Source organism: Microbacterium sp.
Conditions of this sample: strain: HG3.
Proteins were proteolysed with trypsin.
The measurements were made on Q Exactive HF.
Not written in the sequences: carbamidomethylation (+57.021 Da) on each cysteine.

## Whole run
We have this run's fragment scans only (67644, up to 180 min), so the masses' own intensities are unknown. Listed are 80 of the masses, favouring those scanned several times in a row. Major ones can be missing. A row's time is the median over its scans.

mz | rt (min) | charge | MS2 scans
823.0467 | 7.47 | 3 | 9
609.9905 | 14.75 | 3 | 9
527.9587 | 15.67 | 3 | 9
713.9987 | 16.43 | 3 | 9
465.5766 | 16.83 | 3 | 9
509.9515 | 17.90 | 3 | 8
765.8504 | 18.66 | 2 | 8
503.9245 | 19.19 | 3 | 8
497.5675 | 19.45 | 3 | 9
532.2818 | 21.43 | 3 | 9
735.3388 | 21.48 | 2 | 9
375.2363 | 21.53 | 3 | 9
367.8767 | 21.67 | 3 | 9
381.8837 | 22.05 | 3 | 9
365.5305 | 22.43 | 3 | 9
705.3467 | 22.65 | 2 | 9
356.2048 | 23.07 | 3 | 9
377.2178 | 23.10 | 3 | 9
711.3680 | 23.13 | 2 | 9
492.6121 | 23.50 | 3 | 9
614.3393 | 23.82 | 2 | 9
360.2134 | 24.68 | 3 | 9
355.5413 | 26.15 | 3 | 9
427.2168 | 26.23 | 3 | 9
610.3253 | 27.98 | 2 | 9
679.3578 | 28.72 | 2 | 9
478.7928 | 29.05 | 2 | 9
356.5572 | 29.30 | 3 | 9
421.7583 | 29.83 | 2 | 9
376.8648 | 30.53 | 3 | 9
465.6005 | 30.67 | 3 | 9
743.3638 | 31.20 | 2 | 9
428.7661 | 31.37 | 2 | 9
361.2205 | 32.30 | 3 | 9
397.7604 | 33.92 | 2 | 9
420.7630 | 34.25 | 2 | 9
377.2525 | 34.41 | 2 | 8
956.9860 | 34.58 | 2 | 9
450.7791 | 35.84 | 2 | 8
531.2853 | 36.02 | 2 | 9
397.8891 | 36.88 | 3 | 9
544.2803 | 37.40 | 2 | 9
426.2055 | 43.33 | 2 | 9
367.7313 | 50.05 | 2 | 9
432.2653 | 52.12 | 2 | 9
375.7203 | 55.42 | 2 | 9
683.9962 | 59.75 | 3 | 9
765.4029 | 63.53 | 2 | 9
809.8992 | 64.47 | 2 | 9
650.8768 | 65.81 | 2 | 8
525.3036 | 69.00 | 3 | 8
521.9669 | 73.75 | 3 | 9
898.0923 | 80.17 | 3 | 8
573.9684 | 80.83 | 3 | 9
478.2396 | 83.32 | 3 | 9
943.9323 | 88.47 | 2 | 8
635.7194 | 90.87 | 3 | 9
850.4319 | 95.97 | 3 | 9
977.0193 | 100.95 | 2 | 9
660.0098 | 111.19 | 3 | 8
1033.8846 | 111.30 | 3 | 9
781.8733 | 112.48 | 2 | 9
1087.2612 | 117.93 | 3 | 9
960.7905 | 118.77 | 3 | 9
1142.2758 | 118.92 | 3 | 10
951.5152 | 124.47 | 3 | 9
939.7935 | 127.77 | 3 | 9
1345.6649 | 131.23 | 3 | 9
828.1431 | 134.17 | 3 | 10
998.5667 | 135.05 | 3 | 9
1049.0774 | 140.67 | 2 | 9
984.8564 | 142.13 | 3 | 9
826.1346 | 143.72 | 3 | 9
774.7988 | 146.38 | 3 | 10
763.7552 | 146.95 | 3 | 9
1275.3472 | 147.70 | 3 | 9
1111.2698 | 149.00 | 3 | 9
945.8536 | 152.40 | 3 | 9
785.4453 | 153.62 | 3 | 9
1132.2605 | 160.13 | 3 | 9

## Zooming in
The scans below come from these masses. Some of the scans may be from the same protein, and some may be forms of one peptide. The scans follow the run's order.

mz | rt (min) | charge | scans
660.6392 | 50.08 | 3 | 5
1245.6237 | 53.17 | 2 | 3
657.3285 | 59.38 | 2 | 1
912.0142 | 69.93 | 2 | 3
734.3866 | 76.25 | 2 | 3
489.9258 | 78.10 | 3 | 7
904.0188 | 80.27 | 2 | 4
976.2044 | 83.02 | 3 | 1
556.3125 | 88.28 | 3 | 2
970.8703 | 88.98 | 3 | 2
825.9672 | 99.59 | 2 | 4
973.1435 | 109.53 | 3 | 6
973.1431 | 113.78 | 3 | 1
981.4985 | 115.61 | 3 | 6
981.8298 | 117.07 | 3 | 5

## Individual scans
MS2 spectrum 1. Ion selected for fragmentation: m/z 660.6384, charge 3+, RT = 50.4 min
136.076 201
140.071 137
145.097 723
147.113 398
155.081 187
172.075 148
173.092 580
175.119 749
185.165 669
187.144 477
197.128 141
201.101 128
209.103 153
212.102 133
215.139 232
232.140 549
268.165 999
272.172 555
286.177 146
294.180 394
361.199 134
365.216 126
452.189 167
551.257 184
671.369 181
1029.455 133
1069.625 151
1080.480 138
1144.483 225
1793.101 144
Annotated peaks:
268.165 b3-H2O
145.097 a2
173.092 b2
187.144 internal TI-CO
147.113 y1
294.180 y2
215.139 internal TI
1144.483 y10
155.081 b2-H2O
209.103 internal AH
286.177 b3
197.128 internal TI-H2O
1080.480 y10-CH4SO
1029.455 y9
365.216 y3
Best hit: ATIVDGAAHDVDSSEM(+15.99)AFK
Match probability: 0.90

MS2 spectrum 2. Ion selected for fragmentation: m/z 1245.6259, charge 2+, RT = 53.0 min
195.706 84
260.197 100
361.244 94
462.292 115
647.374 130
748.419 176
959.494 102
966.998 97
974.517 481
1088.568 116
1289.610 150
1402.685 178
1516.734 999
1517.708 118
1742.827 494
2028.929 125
Annotated peaks:
1516.734 b13
1742.827 b15
974.517 y9
1402.685 b12
748.419 y7
1289.610 b11
647.374 y6
2028.929 b18
1088.568 y10
462.292 y4
260.197 y2
966.998 y17²⁺
361.244 y3
Best hit: LAEEDPTFRTELNPETGQTTIK
Match probability: 0.90

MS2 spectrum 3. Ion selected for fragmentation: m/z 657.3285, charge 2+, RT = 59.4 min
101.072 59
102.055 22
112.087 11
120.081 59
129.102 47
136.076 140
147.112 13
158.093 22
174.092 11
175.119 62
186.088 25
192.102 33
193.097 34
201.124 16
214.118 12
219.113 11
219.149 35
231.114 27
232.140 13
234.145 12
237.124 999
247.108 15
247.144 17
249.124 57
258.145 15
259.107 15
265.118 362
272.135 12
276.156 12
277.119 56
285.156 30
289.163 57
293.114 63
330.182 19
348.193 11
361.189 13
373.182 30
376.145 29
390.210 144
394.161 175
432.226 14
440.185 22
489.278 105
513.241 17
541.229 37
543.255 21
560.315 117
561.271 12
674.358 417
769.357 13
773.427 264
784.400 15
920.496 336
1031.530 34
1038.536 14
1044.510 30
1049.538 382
Annotated peaks:
237.124 a2
674.358 y7
1049.538 y10
265.118 b2
920.496 y9
773.427 y8
394.161 b3
390.210 y4
136.076 imm(Y)
560.315 y6
489.278 y5
293.114 internal YE
175.119 y1
120.081 imm(F)
249.124 internal EF-CO
289.163 y3
277.119 internal EF
541.229 b4
219.149 internal FV-CO
1031.530 y10-H2O
285.156 internal VNA
373.182 y4-NH3
186.088 internal NA
440.185 internal YEF
102.055 imm(E)
158.093 y1-NH3
247.144 internal FV
201.124 internal VT
258.145 internal VTG
247.108 b2-H2O
259.107 internal EF-H2O
432.226 internal FVNA
361.189 internal FVN
232.140 y2
272.135 y3-NH3
214.118 internal VN
112.087 imm(R-NH3)
Best hit: TYEFVNAVTGGR
Match probability: 0.99

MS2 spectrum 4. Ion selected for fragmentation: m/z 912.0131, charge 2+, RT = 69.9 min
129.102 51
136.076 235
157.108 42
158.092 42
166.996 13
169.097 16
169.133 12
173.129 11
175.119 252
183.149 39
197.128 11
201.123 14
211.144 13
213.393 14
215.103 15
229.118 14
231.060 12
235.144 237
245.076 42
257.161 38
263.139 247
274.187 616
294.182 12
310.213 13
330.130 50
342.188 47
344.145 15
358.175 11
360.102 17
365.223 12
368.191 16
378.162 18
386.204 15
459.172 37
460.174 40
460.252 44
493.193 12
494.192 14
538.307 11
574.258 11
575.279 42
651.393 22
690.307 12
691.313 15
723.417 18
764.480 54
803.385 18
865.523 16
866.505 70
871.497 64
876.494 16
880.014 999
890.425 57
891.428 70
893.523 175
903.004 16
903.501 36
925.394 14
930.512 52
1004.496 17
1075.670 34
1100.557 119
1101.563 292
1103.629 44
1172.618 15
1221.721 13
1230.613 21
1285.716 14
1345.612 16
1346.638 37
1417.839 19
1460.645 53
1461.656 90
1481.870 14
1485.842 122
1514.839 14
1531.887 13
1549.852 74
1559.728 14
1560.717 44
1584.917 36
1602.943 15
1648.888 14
Annotated peaks:
880.014 prec-CH4SO²⁺
274.187 y2
175.119 y1
893.523 b8
1485.842 b14-CH4SO
1549.852 b14
866.505 y8-CH4SO
764.480 b7
930.512 y8
342.188 b3
157.108 y1-H2O
158.092 y1-NH3
257.161 y2-NH3
903.501 prec-NH3²⁺
1584.917 b15-CH4SO
651.393 b6
1417.839 y13-CH4SO
876.494 b8-NH3
903.004 prec-H2O²⁺
865.523 a8
386.204 y3-NH3
1172.618 y10
1285.716 y11
1648.888 b15
1531.887 y14-CH4SO
1221.721 y11-CH4SO
310.213 internal PVL
538.307 b5
Best hit: RANPVLLEPLM(+15.99)AVEVR
Match probability: 0.90
Another precursor seems to contribute: VYVDDEPISLDDADVR/2 at m/z 910.93, with b2 263.139, y4 460.252, y5 575.279, y6 690.307, y7 803.385, y8 890.425, y10 1100.557

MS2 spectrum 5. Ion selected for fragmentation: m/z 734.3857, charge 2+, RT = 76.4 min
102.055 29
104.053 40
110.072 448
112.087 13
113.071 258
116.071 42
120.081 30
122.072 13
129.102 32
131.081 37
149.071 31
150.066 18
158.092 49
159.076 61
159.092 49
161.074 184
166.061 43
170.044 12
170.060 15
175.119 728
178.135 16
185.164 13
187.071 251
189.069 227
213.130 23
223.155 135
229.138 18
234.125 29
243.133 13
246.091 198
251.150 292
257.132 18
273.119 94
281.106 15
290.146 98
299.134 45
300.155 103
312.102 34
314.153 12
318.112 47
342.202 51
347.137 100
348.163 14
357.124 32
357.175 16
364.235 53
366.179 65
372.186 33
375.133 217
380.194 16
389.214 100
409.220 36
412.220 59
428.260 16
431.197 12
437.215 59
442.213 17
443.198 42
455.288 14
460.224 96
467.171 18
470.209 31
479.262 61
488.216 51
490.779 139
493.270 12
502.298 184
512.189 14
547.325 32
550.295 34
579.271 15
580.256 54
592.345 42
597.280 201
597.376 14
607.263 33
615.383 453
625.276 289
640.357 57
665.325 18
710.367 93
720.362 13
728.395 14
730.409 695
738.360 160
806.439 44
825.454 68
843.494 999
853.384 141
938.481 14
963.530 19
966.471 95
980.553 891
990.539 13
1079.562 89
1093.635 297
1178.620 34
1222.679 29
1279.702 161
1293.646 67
Annotated peaks:
843.494 y7
980.553 y8
175.119 y1
730.409 y6
615.383 y5
110.072 imm(H)
1093.635 y9
251.150 internal LH
625.276 b6
187.071 internal GE
189.069 b2
375.133 b4
597.280 a6
246.091 b3
502.298 y4
161.074 a2
1279.702 y11
738.360 b7
853.384 b8
490.779 y8²⁺
223.155 internal LH-CO
300.155 internal GEL
347.137 a4
389.214 y3
290.146 y2
460.224 a5
966.471 b9
273.119 y2-NH3
710.367 a7
1079.562 b10
1293.646 b12
366.179 internal HLD
479.262 internal LHLD
159.076 internal GE-CO
437.215 internal GELH
640.357 y11²⁺
364.235 internal LHL
342.202 internal LDI
488.216 b5
158.092 y1-NH3
318.112 internal MGE
104.053 imm(M)
1178.620 b11
372.186 y3-NH3
607.263 b6-H2O
547.325 y9²⁺
357.124 b4-H2O
470.209 b5-H2O
1222.679 y10
102.055 imm(E)
963.530 y8-NH3
380.194 internal ELH
938.481 a9
455.288 internal LDIL
597.376 y5-H2O
243.133 internal EL
112.087 imm(R-NH3)
431.197 internal MGEL
Best hit: GMGELHLDILVDR
Match probability: 0.99

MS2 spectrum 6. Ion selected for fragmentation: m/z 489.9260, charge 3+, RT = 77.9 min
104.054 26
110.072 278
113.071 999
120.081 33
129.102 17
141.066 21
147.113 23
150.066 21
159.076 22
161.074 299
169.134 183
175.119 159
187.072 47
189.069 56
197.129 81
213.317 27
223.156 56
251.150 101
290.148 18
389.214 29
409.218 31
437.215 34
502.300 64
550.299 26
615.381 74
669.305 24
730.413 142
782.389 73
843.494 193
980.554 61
The same neutral mass as scan 5, at another charge. Recurring here: scan 5's y1, y2, y3, y4, y5, y6, y7 and y8.
Annotated peaks:
161.074 a2
110.072 imm(H)
843.494 y7
175.119 y1
730.413 y6
251.150 internal LH
615.381 y5
502.300 y4
980.554 y8
189.069 b2
223.156 internal LH-CO
187.072 internal GE
437.215 internal GELH
389.214 y3
104.054 imm(M)
159.076 internal GE-CO
290.148 y2
Best hit: GMGELHLDILVDR
Match probability: 0.99

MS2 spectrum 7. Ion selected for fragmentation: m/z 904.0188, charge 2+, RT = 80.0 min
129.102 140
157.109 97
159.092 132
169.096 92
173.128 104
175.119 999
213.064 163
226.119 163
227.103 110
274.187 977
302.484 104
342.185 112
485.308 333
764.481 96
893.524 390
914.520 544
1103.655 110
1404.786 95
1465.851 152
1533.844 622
Relative to scan 4, the neutral mass is about 15.99 Da lighter. Recurring here: scan 4's b3, b7, b8, y1 and y2. Moved by the same mass: scan 4's b14 to 1533.844, y8 to 914.520.
Annotated peaks:
175.119 y1
274.187 y2
1533.844 b14
914.520 y8
893.524 b8
1465.851 y13
342.185 b3
1103.655 b10
227.103 internal EP
157.109 y1-H2O
764.481 b7
1404.786 b13
Best hit: RANPVLLEPLMAVEVR
Match probability: 0.90

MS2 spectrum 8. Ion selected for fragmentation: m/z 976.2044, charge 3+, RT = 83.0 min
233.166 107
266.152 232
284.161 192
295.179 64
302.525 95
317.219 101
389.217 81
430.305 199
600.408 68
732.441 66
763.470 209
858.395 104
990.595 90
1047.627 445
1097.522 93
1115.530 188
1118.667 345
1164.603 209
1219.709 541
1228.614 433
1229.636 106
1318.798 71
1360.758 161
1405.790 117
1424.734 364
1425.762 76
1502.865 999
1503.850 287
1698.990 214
Annotated peaks:
1502.865 y15
1219.709 y12
1047.627 y10
1228.614 b10
1424.734 b12
1118.667 y11
266.152 internal VPS-H2O
1698.990 y17
763.470 y7
430.305 y4
284.161 internal VPS
1115.530 b9
1405.790 y14
233.166 a2
858.395 b7
317.219 y3
1097.522 b9-H2O
990.595 y9
389.217 b3
1318.798 y13
600.408 y6
Best hit: IFQM(+15.99)HANKEIPVPSVTAGNIYAVIGLK
Match probability: 0.99

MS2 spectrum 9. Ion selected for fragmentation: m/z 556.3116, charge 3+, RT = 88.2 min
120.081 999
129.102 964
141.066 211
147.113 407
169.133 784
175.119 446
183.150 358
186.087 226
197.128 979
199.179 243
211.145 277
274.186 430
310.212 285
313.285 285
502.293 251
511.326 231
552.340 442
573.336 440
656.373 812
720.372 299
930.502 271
Against scan 4, this peptide measures about 156.10 Da lighter. The peaks in common include that scan's y1, y2 and y8. Moved by the same mass: scan 4's b3 to 186.087 (b2 here).
Annotated peaks:
656.373 y6-CH4SO
175.119 y1
552.340 internal PVLLE
573.336 y5
274.186 y2
720.372 y6
310.212 internal PVL
930.502 y8
502.293 y4
186.087 b2
Best hit: ANPVLLEPLM(+15.99)AVEVR
Match probability: 0.99

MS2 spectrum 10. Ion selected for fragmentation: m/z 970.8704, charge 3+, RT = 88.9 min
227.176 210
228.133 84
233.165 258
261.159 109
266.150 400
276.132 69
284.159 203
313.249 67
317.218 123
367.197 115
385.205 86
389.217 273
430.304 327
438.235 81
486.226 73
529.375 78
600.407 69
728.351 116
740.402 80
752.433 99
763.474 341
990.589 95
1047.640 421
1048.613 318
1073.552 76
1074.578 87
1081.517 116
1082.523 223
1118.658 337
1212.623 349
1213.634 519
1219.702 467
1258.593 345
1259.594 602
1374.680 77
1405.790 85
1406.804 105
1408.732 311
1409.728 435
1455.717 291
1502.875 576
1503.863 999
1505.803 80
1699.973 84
Relative to scan 8, this peptide measures about 16.00 Da lighter. Shared peaks include that scan's y6, y7, y9, y10, y11, y12, y14 and y15. Moved by the same mass: that scan's b10 to 1212.623, b12 to 1408.732.
Annotated peaks:
1502.875 y15
1213.634 b10 isotope
1219.702 y12
1409.728 b12 isotope
1047.640 y10
266.150 internal VPS-H2O
1212.623 b10
763.474 y7
1118.658 y11
430.304 y4
1408.732 b12
389.217 b3
233.165 a2
1082.523 b9-NH3
284.159 internal VPS
317.218 y3
1081.517 b9-H2O
728.351 b6
261.159 b2
1406.804 y14 isotope
990.589 y9
1074.578 b20²⁺
1405.790 y14
228.133 internal NI
1505.803 b13
529.375 y5
600.407 y6
276.132 internal FQ
Best hit: IFQMHANKEIPVPSVTAGNIYAVIGLK
Match probability: 0.99

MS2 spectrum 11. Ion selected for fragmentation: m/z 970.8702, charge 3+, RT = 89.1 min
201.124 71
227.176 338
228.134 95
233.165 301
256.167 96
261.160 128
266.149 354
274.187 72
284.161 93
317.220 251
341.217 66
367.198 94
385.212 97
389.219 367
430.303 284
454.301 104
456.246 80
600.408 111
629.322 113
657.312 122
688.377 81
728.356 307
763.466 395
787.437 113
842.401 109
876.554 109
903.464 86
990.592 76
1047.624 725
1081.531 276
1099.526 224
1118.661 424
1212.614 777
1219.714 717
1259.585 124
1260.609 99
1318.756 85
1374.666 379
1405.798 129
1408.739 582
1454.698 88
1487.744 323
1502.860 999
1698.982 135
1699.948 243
Same precursor as scan 10 and at about the same time. The peaks in common include that scan's y6, y7, y9, y10, y11, y12, y14 and y15.
Annotated peaks:
1502.860 y15
1212.614 b10
1047.624 y10
1219.714 y12
1408.739 b12
1118.661 y11
763.466 y7
389.219 b3
266.149 internal VPS-H2O
728.356 b6
233.165 a2
430.303 y4
1081.531 b9-H2O
317.220 y3
1099.526 b9
1698.982 y17
1405.798 y14
261.160 b2
657.312 b5
629.322 a5
600.408 y6
876.554 y8
842.401 b7
385.212 internal PSVT
228.134 internal NI
284.161 internal VPS
1318.756 y13
456.246 internal PSVTA
990.592 y9
201.124 internal VT
341.217 internal AVIG
Best hit: IFQMHANKEIPVPSVTAGNIYAVIGLK
Match probability: 0.99

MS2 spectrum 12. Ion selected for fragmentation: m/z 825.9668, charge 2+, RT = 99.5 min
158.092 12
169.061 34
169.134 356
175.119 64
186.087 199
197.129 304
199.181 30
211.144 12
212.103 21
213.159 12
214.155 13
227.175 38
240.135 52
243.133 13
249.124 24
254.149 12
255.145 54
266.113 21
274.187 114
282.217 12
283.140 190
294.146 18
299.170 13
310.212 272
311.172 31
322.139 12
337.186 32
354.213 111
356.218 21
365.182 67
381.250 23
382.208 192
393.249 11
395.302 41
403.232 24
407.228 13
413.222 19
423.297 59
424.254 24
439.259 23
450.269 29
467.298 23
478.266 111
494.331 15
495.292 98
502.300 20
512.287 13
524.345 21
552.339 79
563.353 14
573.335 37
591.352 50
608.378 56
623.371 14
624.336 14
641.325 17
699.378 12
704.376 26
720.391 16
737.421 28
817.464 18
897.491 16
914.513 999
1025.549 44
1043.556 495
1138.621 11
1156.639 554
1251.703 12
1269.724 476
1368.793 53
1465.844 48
Compared with scan 9, this peptide measures about 15.99 Da lighter. Shared peaks include scan 9's b2, y1, y2, y4 and y5. Moved by the same mass: that scan's y6 to 704.376, y8 to 914.513.
Annotated peaks:
914.513 y8
1156.639 y10
1043.556 y9
1269.724 y11
169.134 internal PV-CO
197.129 internal PV
310.212 internal PVL
186.087 b2
382.208 b4
283.140 b3
274.187 y2
354.213 a4
478.266 b5-NH3
495.292 b5
552.339 internal PVLLE
365.182 b4-NH3
175.119 y1
423.297 internal PVLL
608.378 b6
255.145 a3
1368.793 y12
591.352 b6-NH3
1465.844 y13
1025.549 y9-H2O
227.175 internal LL
573.335 y5
169.061 b2-NH3
311.172 internal NPV
199.181 internal LL-CO
737.421 b7
704.376 y6
403.232 y3
424.254 internal NPVL
467.298 a5
266.113 b3-NH3
212.103 internal NP
356.218 internal LLE
502.300 y4
413.222 internal PLMA
817.464 y7
720.391 b7-NH3
897.491 y8-NH3
243.133 internal LE
512.287 internal PLMAV
211.144 internal PL
1251.703 y11-H2O
213.159 internal VL
158.092 a2
1138.621 y10-H2O
Best hit: ANPVLLEPLMAVEVR
Match probability: 0.99

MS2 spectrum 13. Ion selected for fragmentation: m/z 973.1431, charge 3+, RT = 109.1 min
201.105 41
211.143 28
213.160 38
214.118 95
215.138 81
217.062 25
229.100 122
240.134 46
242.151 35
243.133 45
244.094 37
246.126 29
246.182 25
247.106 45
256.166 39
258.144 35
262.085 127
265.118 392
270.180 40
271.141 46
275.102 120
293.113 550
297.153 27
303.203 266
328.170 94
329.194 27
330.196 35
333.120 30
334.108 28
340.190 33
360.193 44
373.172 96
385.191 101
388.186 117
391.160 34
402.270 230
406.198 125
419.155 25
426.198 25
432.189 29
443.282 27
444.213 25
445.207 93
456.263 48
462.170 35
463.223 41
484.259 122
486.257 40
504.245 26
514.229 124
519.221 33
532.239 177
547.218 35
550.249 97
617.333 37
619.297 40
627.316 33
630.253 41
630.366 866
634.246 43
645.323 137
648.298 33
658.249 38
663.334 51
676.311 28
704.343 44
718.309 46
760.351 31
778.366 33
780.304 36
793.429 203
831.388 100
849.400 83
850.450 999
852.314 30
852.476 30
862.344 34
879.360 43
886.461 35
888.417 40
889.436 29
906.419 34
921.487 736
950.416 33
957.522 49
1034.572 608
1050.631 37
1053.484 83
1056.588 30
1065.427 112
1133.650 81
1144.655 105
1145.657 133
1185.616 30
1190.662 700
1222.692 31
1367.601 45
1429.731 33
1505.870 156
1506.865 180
Annotated peaks:
850.450 y8
630.366 y6
921.487 y9
1190.662 y12
1034.572 y10
293.113 b2
265.118 a2
303.203 y3
402.270 y4
793.429 y7
532.239 b5-H2O
645.323 b6-H2O
262.085 internal M(+15.99)N
406.198 b3
484.259 internal PMVGV
229.100 internal PM
275.102 b2-H2O
388.186 b3-H2O
385.191 internal PMVG
831.388 b8-H2O
550.249 b5
373.172 internal GSID
214.118 internal NV
328.170 internal PMV
445.207 b4-H2O
849.400 b8
1053.484 b10
1133.650 y11
663.334 b6
240.134 internal IGS-H2O
271.141 internal NVG
1367.601 b13
463.223 b4
201.105 internal PM-CO
270.180 internal GVL
888.417 b9-H2O
256.166 internal VGV
213.160 internal VL
244.094 internal QD
258.144 internal IGS
242.151 internal LAG
391.160 internal FQD
906.419 b9
778.366 b7
760.351 b7-H2O
432.189 internal AM(+15.99)NV
334.108 internal DAM(+15.99)
246.182 y2
Best hit: EYIGSIDAGFQDAM(+15.99)NVGVLAGYPMVGVK
Match probability: 0.99

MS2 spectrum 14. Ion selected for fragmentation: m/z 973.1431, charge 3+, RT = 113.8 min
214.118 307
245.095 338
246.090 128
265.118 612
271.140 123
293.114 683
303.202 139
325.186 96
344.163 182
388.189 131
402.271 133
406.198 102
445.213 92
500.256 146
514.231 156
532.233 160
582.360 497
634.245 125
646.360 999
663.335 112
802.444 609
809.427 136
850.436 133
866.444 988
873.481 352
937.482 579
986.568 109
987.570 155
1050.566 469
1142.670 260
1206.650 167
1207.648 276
Same precursor as scan 13, but 5 min later. A modification may sit on another residue here, which would move the fragments between the two sites. Recurring here: scan 13's b2, b3, b6, y3 and y4.
Annotated peaks:
646.360 y6
866.444 y8
293.114 b2
265.118 a2
802.444 y8-CH4SO
937.482 y9
582.360 y6-CH4SO
1050.566 y10
873.481 y9-CH4SO
245.095 internal PM(+15.99)
214.118 internal NV
344.163 internal PM(+15.99)V
1206.650 y12
500.256 internal PM(+15.99)VGV
303.202 y3
809.427 y7
402.271 y4
388.189 b3-H2O
246.090 internal MN
271.140 internal NVG
663.335 b6
986.568 y10-CH4SO
406.198 b3
445.213 b4-H2O
Best hit: EYIGSIDAGFQDAMNVGVLAGYPM(+15.99)VGVK
Match probability: 0.90

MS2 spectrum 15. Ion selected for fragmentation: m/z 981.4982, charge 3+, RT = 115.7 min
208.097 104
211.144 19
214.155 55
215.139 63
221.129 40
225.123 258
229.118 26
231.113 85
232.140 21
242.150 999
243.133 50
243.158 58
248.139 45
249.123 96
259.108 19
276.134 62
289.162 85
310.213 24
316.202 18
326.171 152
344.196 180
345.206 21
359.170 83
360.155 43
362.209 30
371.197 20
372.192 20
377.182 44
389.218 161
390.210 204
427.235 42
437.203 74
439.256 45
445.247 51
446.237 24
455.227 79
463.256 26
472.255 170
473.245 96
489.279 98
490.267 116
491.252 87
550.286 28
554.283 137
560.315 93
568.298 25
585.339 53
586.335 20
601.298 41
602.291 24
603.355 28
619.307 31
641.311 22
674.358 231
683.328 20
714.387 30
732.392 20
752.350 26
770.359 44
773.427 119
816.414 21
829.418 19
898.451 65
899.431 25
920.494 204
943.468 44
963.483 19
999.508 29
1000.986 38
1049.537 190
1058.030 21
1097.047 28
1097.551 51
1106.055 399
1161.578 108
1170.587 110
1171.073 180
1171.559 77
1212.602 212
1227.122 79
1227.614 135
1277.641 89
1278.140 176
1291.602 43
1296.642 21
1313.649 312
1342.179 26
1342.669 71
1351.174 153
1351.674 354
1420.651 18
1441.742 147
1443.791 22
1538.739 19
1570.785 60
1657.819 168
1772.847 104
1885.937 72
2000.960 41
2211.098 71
Relative to scan 3, the neutral mass is about 1628.83 Da heavier. Shared peaks include scan 3's y3, y4, y5, y6, y7, y8, y9 and y10.
Annotated peaks:
242.150 b2
1106.055 y20²⁺
1351.674 y24²⁺ isotope
1313.649 y12
225.123 b2-NH3
674.358 y7
1212.602 y11
920.494 y9
390.210 y4
1049.537 y10
344.196 internal FTI-H2O
1278.140 y23²⁺ isotope
472.255 b4-H2O
1657.819 y15
389.218 b3
1351.174 y24²⁺
326.171 internal PLD
1441.742 y13
554.283 internal PLDLD
1227.614 b21²⁺
773.427 y8
490.267 b4
1161.578 y21-H2O²⁺
1772.847 y16
489.279 y5
249.123 internal FT
473.245 b4-NH3
560.315 y6
1277.641 y23²⁺
491.252 internal FTIE
231.113 internal FT-H2O
289.162 y3
359.170 internal QFT-H2O
1227.122 y22²⁺
1885.937 y17
1342.669 y24-NH3²⁺
2211.098 y20
215.139 internal TI
276.134 internal QF
1570.785 y14
214.155 a2
585.339 b5-H2O
1097.551 y20-H2O²⁺ isotope
243.133 internal IE
439.256 internal PLDL
248.139 internal QF-CO
943.468 y17²⁺
377.182 internal QFT
2000.960 y18
221.129 internal FT-CO
1000.986 y18²⁺
362.209 internal FTI
714.387 b6-H2O
1097.047 y20-H2O²⁺
603.355 b5
1342.179 y24-H2O²⁺
229.118 internal LD
641.311 internal PLDLDS
232.140 y2
732.392 b6
372.192 b3-NH3
829.418 y15²⁺
211.144 internal PL
Best hit: IQFTIEPLDLDSEKTYEFVNAVTGGR
Match probability: 0.99

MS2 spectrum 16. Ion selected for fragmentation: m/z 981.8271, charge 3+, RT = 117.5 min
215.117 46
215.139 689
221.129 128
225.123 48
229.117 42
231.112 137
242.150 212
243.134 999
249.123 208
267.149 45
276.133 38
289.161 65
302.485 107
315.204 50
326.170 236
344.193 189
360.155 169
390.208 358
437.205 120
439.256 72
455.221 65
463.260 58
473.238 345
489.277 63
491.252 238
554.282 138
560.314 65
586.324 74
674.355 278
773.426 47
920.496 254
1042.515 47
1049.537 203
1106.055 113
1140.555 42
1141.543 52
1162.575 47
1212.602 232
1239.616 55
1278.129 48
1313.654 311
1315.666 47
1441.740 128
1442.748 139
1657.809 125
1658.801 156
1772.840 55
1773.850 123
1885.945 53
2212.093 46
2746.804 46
Compared with scan 15, this peptide measures about 0.99 Da heavier. The peaks in common include scan 15's y10, y11, y12, y13, y15, y16, y17 and y20²⁺. Moved by the same mass: that scan's b2 to 243.134, b3 to 390.208, b4 to 491.252.
Annotated peaks:
243.134 b2
215.139 a2
390.208 b3
473.238 b4-H2O
1313.654 y12
674.355 y7
920.496 y9
491.252 b4
326.170 internal PLD
1212.602 y11
249.123 internal FT
1049.537 y10
1658.801 y15 isotope
1442.748 y13 isotope
554.282 internal PLDLD
231.112 internal FT-H2O
1441.740 y13
221.129 internal FT-CO
1657.809 y15
1106.055 y20²⁺
586.324 b5-H2O
439.256 internal PLDL
289.161 y3
560.314 y6
489.277 y5
1772.840 y16
1885.945 y17
225.123 b2-H2O
773.426 y8
215.117 y2-NH3
229.117 internal LD
Best hit: IQ(+0.98)FTIEPLDLDSEKTYEFVNAVTGGR
Match probability: 0.55

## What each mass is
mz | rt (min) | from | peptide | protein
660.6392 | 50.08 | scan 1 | ATIVDGAAHDVDSSEM(+15.99)AFK | fusA
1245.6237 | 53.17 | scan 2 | LAEEDPTFRTELNPETGQTTIK | fusA
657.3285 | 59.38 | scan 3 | TYEFVNAVTGGR | fusA
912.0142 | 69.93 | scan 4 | RANPVLLEPLM(+15.99)AVEVR | fusA
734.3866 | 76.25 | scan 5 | GMGELHLDILVDR | fusA
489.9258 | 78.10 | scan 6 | GMGELHLDILVDR | fusA
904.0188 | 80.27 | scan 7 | RANPVLLEPLMAVEVR | fusA
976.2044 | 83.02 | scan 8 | IFQM(+15.99)HANKEIPVPSVTAGNIYAVIGLK | fusA
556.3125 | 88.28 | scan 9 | ANPVLLEPLM(+15.99)AVEVR | fusA
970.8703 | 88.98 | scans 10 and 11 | IFQMHANKEIPVPSVTAGNIYAVIGLK | fusA
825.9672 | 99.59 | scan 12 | ANPVLLEPLMAVEVR | fusA
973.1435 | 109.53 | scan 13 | EYIGSIDAGFQDAM(+15.99)NVGVLAGYPMVGVK | fusA
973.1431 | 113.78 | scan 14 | EYIGSIDAGFQDAMNVGVLAGYPM(+15.99)VGVK | fusA
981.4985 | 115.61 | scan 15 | IQFTIEPLDLDSEKTYEFVNAVTGGR | fusA
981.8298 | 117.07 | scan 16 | IQ(+0.98)FTIEPLDLDSEKTYEFVNAVTGGR (uncertain) | fusA, if the peptide is right

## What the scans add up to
- Scans 1, 2, 3, 4, 5, 6, 7, 8, 9, 10, 11, 12, 13, 14 and 15: 9 peptides of Elongation factor G (fusA, A0A4Y4B0X9, Microbacterium maritypicum). These scans cover residues 363-389, 438-472, 518-543, 547-593 and 606-621 of its 704 residues. Scan 16 may belong here too.